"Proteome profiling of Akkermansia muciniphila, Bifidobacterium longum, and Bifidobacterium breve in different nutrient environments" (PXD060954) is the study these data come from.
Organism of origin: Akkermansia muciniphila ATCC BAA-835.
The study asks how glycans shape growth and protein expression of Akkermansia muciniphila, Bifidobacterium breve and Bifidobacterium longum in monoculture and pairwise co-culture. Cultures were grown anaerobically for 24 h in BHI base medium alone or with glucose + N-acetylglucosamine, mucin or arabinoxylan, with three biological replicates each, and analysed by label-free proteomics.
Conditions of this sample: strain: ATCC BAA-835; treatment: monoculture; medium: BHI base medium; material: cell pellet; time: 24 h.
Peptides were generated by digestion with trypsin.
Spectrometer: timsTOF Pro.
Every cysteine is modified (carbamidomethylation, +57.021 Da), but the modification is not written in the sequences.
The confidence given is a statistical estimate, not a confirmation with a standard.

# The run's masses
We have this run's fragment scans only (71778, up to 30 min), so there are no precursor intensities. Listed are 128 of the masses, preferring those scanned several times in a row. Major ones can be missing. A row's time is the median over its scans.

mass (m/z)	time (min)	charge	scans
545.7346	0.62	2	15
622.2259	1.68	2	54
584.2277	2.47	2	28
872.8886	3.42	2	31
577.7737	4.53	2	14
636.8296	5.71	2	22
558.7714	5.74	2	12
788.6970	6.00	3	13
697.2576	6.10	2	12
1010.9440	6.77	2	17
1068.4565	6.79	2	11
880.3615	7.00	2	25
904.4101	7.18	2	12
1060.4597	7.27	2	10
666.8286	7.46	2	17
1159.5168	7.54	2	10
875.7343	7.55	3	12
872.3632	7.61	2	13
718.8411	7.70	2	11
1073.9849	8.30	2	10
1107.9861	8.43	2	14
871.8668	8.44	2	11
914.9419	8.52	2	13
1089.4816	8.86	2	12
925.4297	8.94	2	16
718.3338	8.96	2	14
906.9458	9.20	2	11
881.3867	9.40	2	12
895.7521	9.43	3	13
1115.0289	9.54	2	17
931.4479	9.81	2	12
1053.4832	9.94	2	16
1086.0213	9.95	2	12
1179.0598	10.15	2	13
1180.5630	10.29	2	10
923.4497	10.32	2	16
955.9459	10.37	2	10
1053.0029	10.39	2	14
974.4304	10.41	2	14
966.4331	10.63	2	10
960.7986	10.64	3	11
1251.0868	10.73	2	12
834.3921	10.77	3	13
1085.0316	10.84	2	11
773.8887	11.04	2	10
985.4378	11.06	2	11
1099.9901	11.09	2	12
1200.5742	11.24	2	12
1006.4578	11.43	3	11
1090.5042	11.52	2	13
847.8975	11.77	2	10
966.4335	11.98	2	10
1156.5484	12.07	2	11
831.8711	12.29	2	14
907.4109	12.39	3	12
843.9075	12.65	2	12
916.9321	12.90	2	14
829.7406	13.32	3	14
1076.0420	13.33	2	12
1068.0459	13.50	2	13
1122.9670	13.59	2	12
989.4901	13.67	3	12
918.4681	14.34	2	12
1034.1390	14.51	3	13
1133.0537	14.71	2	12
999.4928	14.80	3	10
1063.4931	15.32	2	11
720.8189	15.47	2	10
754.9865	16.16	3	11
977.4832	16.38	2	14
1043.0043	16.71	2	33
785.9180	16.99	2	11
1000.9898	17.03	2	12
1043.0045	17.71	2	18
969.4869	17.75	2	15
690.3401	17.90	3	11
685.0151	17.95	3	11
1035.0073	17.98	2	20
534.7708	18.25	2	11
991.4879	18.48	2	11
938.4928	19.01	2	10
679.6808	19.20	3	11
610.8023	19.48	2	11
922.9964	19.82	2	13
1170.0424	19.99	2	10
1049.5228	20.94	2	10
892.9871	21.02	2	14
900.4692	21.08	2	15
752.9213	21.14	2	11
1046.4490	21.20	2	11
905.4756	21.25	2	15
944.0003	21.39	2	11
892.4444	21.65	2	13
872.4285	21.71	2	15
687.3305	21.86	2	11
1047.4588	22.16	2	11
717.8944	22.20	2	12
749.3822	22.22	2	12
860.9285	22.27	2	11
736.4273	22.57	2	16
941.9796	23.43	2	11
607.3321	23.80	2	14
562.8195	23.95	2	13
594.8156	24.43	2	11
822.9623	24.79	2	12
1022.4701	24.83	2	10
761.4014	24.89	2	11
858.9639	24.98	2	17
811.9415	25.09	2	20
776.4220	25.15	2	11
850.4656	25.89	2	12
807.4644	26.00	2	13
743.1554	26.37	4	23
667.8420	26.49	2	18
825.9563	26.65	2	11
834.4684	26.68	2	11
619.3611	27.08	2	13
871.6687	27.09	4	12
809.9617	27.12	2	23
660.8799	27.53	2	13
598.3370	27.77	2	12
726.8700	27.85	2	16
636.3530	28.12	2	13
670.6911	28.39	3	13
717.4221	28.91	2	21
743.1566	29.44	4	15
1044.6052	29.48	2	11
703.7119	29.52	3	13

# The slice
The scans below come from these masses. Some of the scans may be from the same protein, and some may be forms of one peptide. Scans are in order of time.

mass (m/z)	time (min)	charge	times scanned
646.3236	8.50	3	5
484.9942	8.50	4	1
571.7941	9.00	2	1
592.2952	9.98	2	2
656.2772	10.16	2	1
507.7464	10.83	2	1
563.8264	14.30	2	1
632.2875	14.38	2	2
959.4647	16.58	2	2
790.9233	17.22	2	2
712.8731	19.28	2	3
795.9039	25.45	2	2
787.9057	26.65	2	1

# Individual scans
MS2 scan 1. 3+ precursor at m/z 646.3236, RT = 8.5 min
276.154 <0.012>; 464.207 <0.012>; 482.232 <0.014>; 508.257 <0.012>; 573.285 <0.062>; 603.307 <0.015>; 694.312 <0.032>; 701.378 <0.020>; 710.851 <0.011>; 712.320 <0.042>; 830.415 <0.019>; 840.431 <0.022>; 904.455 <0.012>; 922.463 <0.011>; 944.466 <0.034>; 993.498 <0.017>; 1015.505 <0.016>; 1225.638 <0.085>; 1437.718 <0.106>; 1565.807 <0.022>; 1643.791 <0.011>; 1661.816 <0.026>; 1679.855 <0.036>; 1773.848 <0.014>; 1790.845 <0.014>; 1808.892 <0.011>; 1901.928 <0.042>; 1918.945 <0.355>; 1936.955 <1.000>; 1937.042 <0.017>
Peak assignments: 276.15 y_2 | 573.29 y_5 | 701.38 y_6 | 830.42 y_7 | 944.47 y_8 | 1015.51 y_9 | 508.26 y_9(2+) | 1225.64 y_11 | 1437.72 y_13 | 1565.81 y_14 | 1679.86 y_15 | 840.43 y_15(2+) | 904.46 y_16(2+) | 603.31 y_16(3+) | 712.32 b_6 | 922.46 b_8 | 993.50 b_9 | 1661.82 b_15 | 1790.85 b_16 | 710.85 y_13-17(2+) | 482.23 b_4-18 | 694.31 b_6-18 | 1643.79 b_15-18 | 1773.85 b_16-17 | 1936.96 p
Rank 1: EQNKPDPLANEKPAEEK
Chance of being right: 99%

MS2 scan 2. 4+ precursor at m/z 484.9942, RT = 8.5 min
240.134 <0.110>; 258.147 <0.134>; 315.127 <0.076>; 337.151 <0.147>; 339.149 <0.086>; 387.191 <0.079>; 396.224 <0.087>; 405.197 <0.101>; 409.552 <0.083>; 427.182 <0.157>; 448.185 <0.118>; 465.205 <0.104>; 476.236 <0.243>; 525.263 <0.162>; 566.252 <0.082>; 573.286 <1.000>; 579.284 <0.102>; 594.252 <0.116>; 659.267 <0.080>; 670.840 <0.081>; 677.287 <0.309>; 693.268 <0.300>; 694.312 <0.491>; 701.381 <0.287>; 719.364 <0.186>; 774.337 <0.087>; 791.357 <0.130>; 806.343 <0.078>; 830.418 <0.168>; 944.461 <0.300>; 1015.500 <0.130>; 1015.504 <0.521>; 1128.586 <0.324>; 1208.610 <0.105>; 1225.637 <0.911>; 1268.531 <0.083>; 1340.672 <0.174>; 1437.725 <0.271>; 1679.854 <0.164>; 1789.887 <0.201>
The same neutral mass as scan 1, at another charge and at about the same time. Shared peaks include that scan's y_5, y_6, y_7, y_8, y_9, y_11, y_13 and y_15.
Peak assignments: 405.20 y_3 | 476.24 y_4 | 573.29 y_5 | 701.38 y_6 | 830.42 y_7 | 944.46 y_8 | 1015.50 y_9 | 1128.59 y_10 | 1225.64 y_11 | 1340.67 y_12 | 670.84 y_12(2+) | 1437.73 y_13 | 719.36 y_13(2+) | 1679.85 y_15 | 258.15 y_2-18 | 387.19 y_3-18 | 1208.61 y_11-17 | 1789.89 y_16-18 | 579.28 b_5-18 | 694.31 b_6-18 | 791.36 b_7-18 | 315.13 int ANE | 396.22 int PLAN | 427.18 int PAEE | 525.26 int PLANE
Rank 1: EQNKPDPLANEKPAEEK
Chance of being right: 99%

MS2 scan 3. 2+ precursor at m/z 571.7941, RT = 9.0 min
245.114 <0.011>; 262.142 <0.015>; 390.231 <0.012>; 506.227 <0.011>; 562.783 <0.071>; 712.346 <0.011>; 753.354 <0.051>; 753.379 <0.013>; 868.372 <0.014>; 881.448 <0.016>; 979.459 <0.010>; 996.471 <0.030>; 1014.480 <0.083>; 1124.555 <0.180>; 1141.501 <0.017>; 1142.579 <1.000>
Peak assignments: 262.14 y_2 | 390.23 y_3 | 753.38 y_6 | 1014.48 y_9 | 753.35 b_7 | 881.45 b_8 | 996.47 b_9 | 245.11 y_2-17 | 979.46 b_9-17 | 562.78 p-18(2+) | 1142.58 p
Rank 1: KGGFTFDKDK
Chance of being right: 99%

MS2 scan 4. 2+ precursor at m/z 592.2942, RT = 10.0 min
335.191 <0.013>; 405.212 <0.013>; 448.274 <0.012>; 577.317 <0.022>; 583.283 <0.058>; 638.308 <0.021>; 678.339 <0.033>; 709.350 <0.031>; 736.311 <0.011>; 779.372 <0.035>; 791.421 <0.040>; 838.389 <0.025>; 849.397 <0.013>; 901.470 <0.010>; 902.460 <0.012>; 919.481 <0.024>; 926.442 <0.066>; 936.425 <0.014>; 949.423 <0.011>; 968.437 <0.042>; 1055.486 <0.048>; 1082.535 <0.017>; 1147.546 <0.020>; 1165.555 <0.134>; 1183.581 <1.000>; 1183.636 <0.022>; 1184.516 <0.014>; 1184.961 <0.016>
Peak assignments: 335.19 y_3 | 448.27 y_4 | 577.32 y_5 | 779.37 y_7 | 926.44 y_8 | 1055.49 y_9 | 405.21 b_3 | 736.31 b_6 | 849.40 b_7 | 936.43 b_8 | 583.28 p-18(2+) | 1183.58 p
Rank 1: KEFSDELSTK
Chance of being right: 99%
Probably co-isolated: VYQITNTGGTK [z=2] - 678.34 y_7 | 791.42 y_8 | 919.48 y_9 | 1082.54 y_10

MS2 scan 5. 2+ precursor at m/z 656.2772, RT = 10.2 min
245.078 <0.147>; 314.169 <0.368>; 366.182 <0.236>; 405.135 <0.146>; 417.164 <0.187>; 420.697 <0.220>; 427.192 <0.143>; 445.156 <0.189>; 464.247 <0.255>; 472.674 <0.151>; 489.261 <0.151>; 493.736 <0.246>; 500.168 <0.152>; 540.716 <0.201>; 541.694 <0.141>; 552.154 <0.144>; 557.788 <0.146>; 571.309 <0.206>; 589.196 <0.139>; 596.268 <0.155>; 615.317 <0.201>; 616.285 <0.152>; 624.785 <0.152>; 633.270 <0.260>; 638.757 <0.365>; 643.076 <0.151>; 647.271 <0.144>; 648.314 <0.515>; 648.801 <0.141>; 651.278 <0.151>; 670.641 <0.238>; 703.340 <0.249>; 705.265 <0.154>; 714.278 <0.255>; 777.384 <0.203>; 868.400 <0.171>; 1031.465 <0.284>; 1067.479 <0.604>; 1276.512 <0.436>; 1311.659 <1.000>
Peak assignments: 464.25 y_3 | 1067.48 y_8 | 245.08 b_2 | 445.16 b_4 | 703.34 y_5-17 | 417.16 a_4 | 647.27 p-18(2+)
Rank 1: DEAEM[Oxidation]QQVW[Dioxidation]K
Chance of being right: 30%

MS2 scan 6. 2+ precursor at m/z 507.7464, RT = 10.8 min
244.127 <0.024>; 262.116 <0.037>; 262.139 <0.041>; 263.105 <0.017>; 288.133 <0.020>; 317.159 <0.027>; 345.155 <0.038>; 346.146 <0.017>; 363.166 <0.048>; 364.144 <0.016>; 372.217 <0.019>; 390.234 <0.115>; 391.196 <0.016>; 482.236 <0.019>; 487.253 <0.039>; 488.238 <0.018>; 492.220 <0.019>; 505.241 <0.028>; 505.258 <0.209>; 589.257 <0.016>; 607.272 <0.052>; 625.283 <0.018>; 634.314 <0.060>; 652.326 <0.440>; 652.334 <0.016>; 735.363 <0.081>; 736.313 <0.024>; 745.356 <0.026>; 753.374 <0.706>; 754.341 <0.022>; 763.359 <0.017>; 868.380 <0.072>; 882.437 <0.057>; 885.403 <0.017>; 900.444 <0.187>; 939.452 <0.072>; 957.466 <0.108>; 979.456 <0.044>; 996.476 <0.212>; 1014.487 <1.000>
Against scan 3, this peptide measures about 128.10 Da lighter. Recurring here: scan 3's y_2, y_3 and y_6. Moved by the same mass: that scan's b_9 to 868.38 (b_8 here).
Peak assignments: 262.14 y_2 | 390.23 y_3 | 505.26 y_4 | 652.33 y_5 | 753.37 y_6 | 900.44 y_7 | 957.47 y_8 | 262.12 b_3 | 363.17 b_4 | 868.38 b_8 | 244.13 y_2-18 | 487.25 y_4-18 | 488.24 y_4-17 | 634.31 y_5-18 | 735.36 y_6-18 | 882.44 y_7-18 | 939.45 y_8-18 | 345.16 b_4-18 | 492.22 b_5-18 | 1014.49 p | 391.20 int FDK
Rank 1: GGFTFDKDK
Chance of being right: 99%

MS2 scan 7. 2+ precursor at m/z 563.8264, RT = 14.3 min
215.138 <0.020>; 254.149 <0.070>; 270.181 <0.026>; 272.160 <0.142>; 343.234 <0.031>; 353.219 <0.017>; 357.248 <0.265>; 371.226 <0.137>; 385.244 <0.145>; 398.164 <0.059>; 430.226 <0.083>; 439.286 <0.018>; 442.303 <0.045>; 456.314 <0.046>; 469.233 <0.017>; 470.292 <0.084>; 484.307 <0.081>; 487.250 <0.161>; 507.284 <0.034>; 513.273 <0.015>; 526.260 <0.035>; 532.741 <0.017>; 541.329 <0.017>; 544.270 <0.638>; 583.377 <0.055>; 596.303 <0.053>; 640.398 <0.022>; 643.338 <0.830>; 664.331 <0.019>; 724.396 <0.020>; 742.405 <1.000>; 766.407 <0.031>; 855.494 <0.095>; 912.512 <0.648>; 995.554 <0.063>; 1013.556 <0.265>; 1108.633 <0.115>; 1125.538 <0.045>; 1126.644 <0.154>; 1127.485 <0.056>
Peak assignments: 430.23 y_4 | 487.25 y_5 | 544.27 y_6 | 643.34 y_7 | 742.41 y_8 | 855.49 y_9 | 912.51 y_10 | 1013.56 y_11 | 507.28 y_11(2+) | 215.14 b_2 | 272.16 b_3 | 385.24 b_4 | 484.31 b_5 | 583.38 b_6 | 640.40 b_7 | 469.23 y_5-18 | 526.26 y_6-18 | 724.40 y_8-18 | 995.55 y_11-18 | 254.15 b_3-18 | 357.25 a_4 | 456.31 a_5 | 1126.64 p | 270.18 int GIV | 371.23 int TGIV
Rank 1: ITGIVVGGPADK
Chance of being right: 99%

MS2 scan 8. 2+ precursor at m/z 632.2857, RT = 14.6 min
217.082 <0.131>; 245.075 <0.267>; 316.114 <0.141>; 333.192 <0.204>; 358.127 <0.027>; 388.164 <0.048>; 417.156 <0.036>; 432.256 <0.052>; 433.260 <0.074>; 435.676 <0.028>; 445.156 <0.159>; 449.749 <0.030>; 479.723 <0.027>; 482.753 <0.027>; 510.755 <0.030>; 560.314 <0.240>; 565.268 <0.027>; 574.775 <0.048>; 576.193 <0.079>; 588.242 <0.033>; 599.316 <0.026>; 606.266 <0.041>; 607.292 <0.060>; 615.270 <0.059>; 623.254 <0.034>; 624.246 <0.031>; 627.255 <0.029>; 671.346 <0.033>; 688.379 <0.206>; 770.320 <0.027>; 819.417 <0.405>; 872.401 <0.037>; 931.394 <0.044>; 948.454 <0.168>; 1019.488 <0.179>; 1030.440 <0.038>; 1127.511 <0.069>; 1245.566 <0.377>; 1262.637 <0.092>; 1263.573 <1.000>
Peak assignments: 333.19 y_2 | 432.26 y_3 | 560.31 y_4 | 688.38 y_5 | 819.42 y_6 | 948.45 y_7 | 1019.49 y_8 | 574.78 y_9(2+) | 245.08 b_2 | 316.11 b_3 | 445.16 b_4 | 576.19 b_5 | 931.39 b_8 | 671.35 y_5-17 | 217.08 a_2 | 1263.57 p | 388.16 int MQQ
Rank 1: DEAEMQQVWK
Chance of being right: 99%

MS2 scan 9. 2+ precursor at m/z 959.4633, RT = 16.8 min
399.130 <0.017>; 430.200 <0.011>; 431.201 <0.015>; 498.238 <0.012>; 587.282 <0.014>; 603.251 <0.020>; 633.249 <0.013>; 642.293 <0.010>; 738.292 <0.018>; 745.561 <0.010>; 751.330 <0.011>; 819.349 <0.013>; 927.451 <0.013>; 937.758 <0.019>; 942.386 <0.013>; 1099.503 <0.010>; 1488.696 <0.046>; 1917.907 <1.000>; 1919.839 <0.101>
Peak assignments: 1488.70 y_12 | 430.20 b_4 | 1099.50 b_10 | 1917.91 p
Rank 1: TAAWPKDEAEMQQVWK
Chance of being right: 60%

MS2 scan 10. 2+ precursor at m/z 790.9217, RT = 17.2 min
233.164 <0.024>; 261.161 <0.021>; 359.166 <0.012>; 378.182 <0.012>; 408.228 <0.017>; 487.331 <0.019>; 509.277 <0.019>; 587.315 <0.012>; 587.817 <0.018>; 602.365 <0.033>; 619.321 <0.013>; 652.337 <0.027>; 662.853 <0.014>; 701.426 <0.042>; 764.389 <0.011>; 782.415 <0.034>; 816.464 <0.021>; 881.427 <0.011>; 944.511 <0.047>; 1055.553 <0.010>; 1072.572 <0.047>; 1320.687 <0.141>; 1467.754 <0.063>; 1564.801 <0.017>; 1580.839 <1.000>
Peak assignments: 487.33 y_4 | 602.37 y_5 | 701.43 y_6 | 816.46 y_7 | 944.51 y_8 | 1072.57 y_9 | 587.32 y_10(2+) | 1320.69 y_11 | 1467.75 y_12 | 261.16 b_2 | 408.23 b_3 | 509.28 b_4 | 1055.55 y_9-17 | 652.34 y_11-17(2+) | 619.32 b_5-18 | 233.16 a_2 | 782.42 p-17(2+) | 1580.84 p
Rank 1: IFFTQQDVDALKR
Chance of being right: 99%

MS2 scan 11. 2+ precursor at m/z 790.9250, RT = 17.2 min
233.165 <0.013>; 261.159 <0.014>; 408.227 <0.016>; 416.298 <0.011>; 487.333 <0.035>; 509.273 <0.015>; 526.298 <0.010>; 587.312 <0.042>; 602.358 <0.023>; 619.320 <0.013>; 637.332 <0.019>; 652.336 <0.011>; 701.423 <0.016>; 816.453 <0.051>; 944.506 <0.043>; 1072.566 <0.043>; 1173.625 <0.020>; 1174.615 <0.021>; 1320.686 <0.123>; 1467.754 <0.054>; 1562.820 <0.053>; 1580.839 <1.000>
The same precursor as scan 10 and at about the same time. The peaks in common include that scan's y_5, y_6, y_7, y_8, y_9, y_10(2+), y_11 and y_12.
Peak assignments: 416.30 y_3 | 487.33 y_4 | 602.36 y_5 | 701.42 y_6 | 816.45 y_7 | 944.51 y_8 | 1072.57 y_9 | 1173.63 y_10 | 587.31 y_10(2+) | 1320.69 y_11 | 1467.75 y_12 | 261.16 b_2 | 408.23 b_3 | 509.27 b_4 | 637.33 b_5 | 652.34 y_11-17(2+) | 619.32 b_5-18 | 233.17 a_2 | 1580.84 p
Rank 1: IFFTQQDVDALKR
Chance of being right: 99%

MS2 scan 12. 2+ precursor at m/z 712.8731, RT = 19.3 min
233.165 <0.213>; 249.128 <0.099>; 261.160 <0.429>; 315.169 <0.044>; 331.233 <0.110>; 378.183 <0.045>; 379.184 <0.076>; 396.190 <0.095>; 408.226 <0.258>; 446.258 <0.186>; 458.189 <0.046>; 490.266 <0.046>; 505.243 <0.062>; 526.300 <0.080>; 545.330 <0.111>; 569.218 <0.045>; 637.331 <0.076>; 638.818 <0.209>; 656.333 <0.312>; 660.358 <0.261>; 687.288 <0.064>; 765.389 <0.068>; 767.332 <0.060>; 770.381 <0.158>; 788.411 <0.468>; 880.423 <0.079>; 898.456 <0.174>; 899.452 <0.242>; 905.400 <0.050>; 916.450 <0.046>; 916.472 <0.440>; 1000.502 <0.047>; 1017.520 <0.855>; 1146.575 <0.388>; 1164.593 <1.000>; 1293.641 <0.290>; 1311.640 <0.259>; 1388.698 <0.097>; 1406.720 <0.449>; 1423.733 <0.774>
Against scan 10, the neutral mass is about 156.10 Da lighter. Shared peaks include that scan's b_2 and b_3. Moved by the same mass: that scan's y_4 to 331.23 (y_3 here), y_5 to 446.26 (y_4 here), y_6 to 545.33 (y_5 here), y_7 to 660.36 (y_6 here), y_8 to 788.41 (y_7 here).
Peak assignments: 331.23 y_3 | 446.26 y_4 | 545.33 y_5 | 660.36 y_6 | 788.41 y_7 | 916.47 y_8 | 1017.52 y_9 | 1164.59 y_10 | 1311.64 y_11 | 656.33 y_11(2+) | 261.16 b_2 | 408.23 b_3 | 637.33 b_5 | 765.39 b_6 | 880.42 b_7 | 898.46 y_8-18 | 899.45 y_8-17 | 1000.50 y_9-17 | 1146.58 y_10-18 | 1293.64 y_11-18 | 233.17 a_2 | 378.18 int FFT-18 | 396.19 int FFT | 458.19 int QDVD | 505.24 int FTQQ
Rank 1: IFFTQQDVDALK
Chance of being right: 99%

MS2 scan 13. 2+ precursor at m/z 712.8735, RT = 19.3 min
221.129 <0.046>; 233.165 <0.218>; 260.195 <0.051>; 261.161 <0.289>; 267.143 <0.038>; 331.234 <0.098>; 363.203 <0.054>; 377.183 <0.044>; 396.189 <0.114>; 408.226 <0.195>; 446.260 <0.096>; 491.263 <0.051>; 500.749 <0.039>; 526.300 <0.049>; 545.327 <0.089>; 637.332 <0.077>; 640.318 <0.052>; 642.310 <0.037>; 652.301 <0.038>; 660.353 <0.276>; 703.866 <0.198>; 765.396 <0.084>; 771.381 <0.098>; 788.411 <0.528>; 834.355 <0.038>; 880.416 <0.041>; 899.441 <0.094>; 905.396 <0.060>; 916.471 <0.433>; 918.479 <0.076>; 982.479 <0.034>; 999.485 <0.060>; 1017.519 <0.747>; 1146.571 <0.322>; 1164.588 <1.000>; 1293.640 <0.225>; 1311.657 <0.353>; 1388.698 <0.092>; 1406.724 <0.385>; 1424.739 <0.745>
The same precursor as scan 12 and at about the same time. The peaks in common include that scan's y_4, y_5, y_6, y_7, y_8, y_9, y_10 and y_11.
Peak assignments: 260.20 y_2 | 331.23 y_3 | 446.26 y_4 | 545.33 y_5 | 660.35 y_6 | 788.41 y_7 | 916.47 y_8 | 1017.52 y_9 | 1164.59 y_10 | 1311.66 y_11 | 261.16 b_2 | 408.23 b_3 | 637.33 b_5 | 765.40 b_6 | 880.42 b_7 | 771.38 y_7-17 | 899.44 y_8-17 | 500.75 y_9-17(2+) | 1146.57 y_10-18 | 1293.64 y_11-18 | 491.26 b_4-18 | 233.17 a_2 | 703.87 p-18(2+) | 1424.74 p | 377.18 int FTQ | 396.19 int FFT
Rank 1: IFFTQQDVDALK
Chance of being right: 99%

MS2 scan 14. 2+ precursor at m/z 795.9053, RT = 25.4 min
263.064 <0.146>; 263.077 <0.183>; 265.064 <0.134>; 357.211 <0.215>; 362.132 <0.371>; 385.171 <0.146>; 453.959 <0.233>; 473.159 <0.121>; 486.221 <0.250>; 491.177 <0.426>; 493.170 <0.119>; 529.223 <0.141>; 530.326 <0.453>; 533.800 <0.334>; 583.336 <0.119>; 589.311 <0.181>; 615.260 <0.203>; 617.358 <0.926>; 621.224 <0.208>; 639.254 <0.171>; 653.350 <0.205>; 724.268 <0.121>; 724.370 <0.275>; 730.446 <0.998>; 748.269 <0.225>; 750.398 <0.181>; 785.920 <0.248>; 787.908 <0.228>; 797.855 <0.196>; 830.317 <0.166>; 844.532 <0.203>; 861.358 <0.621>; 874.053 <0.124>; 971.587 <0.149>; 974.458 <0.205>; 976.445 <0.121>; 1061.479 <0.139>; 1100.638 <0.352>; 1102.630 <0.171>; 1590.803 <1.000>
Peak assignments: 530.33 y_4 | 617.36 y_5 | 730.45 y_6 | 971.59 y_8 | 1100.64 y_9 | 263.06 b_2 | 362.13 b_3 | 491.18 b_4 | 748.27 b_6 | 861.36 b_7 | 974.46 b_8 | 1061.48 b_9 | 357.21 y_6-17(2+) | 473.16 b_4-18 | 1590.80 p
Rank 1: DM[Oxidation]VEEQLLSEILR
Chance of being right: 99%

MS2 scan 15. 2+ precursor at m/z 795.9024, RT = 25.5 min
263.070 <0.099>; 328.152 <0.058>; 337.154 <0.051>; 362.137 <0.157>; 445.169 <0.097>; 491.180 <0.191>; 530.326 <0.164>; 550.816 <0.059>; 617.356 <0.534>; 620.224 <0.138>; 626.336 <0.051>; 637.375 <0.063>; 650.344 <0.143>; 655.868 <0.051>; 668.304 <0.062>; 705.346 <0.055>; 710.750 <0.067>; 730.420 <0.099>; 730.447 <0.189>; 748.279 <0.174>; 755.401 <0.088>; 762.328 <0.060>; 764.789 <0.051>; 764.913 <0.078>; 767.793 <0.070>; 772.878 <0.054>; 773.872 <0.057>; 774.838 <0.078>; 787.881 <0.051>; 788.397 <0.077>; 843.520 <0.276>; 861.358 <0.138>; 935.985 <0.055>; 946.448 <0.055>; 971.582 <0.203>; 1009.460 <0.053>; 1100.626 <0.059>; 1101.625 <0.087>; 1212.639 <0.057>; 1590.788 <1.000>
Same precursor as scan 14 and at about the same time. Recurring here: scan 14's b_4, b_6, b_7, y_4, y_5, y_6, y_8 and y_9.
Peak assignments: 530.33 y_4 | 617.36 y_5 | 730.45 y_6 | 843.52 y_7 | 971.58 y_8 | 1100.63 y_9 | 550.82 y_9(2+) | 263.07 b_2 | 362.14 b_3 | 491.18 b_4 | 620.22 b_5 | 748.28 b_6 | 861.36 b_7 | 1212.64 y_10-17 | 655.87 y_11-18(2+) | 1590.79 p
Rank 1: DM[Oxidation]VEEQLLSEILR
Chance of being right: 99%

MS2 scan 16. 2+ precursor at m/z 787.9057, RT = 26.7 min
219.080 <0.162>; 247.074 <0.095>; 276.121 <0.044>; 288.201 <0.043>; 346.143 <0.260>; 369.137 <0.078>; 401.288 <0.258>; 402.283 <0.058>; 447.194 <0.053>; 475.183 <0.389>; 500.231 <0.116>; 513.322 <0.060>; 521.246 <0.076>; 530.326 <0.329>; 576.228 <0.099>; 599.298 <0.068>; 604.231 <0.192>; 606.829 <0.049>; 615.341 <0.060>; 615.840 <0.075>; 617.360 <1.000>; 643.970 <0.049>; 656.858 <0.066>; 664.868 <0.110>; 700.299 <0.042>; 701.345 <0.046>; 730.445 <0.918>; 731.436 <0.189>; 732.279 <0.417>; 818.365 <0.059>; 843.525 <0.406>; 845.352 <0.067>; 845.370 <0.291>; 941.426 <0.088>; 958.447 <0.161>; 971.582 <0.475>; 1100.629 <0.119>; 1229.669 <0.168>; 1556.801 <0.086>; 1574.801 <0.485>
Relative to scan 15, the neutral mass is about 15.99 Da lighter. Shared peaks include scan 15's y_4, y_5, y_6, y_7, y_8 and y_9. Shifted by that mass: that scan's b_2 to 247.07, b_3 to 346.14, b_4 to 475.18, b_5 to 604.23, b_6 to 732.28.
Peak assignments: 288.20 y_2 | 401.29 y_3 | 530.33 y_4 | 617.36 y_5 | 730.45 y_6 | 843.53 y_7 | 971.58 y_8 | 1100.63 y_9 | 1229.67 y_10 | 615.34 y_10(2+) | 664.87 y_11(2+) | 247.07 b_2 | 346.14 b_3 | 475.18 b_4 | 604.23 b_5 | 732.28 b_6 | 845.37 b_7 | 958.45 b_8 | 606.83 y_10-17(2+) | 941.43 b_8-17 | 219.08 a_2 | 576.23 a_5 | 1574.80 p | 500.23 int EEQL | 615.84 y_10(2+) iso1
Rank 1: DMVEEQLLSEILR
Chance of being right: 99%

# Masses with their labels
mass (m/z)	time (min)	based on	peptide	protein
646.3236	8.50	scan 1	EQNKPDPLANEKPAEEK	Carboxyl-terminal protease (B2UM07)
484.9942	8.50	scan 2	EQNKPDPLANEKPAEEK	Carboxyl-terminal protease (B2UM07)
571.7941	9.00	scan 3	KGGFTFDKDK	Carboxyl-terminal protease (B2UM07)
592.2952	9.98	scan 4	KEFSDELSTK	Carboxyl-terminal protease (B2UM07)
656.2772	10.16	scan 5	DEAEM[Oxidation]QQVW[Dioxidation]K (only a guess)	Carboxyl-terminal protease (B2UM07), if the peptide is right
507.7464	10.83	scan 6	GGFTFDKDK	Carboxyl-terminal protease (B2UM07)
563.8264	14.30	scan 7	ITGIVVGGPADK	Carboxyl-terminal protease (B2UM07)
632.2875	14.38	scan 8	DEAEMQQVWK	Carboxyl-terminal protease (B2UM07)
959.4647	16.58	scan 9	TAAWPKDEAEMQQVWK (uncertain)	Carboxyl-terminal protease (B2UM07), if the peptide is right
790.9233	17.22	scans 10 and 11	IFFTQQDVDALKR	Carboxyl-terminal protease (B2UM07)
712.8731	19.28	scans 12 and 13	IFFTQQDVDALK	Carboxyl-terminal protease (B2UM07)
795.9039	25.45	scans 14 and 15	DM[Oxidation]VEEQLLSEILR	Carboxyl-terminal protease (B2UM07)
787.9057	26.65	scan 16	DMVEEQLLSEILR	Carboxyl-terminal protease (B2UM07)

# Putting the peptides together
- Scans 1, 2, 3, 4, 6, 7, 8, 10, 11, 12, 13, 14, 15 and 16: 9 peptides of Carboxyl-terminal protease (Amuc_1631, B2UM07). These scans cover residues 60-69, 83-95, 138-147, 162-184, 194-210 and 282-293 of its 748 residues. Scans 5 and 9 may belong here too.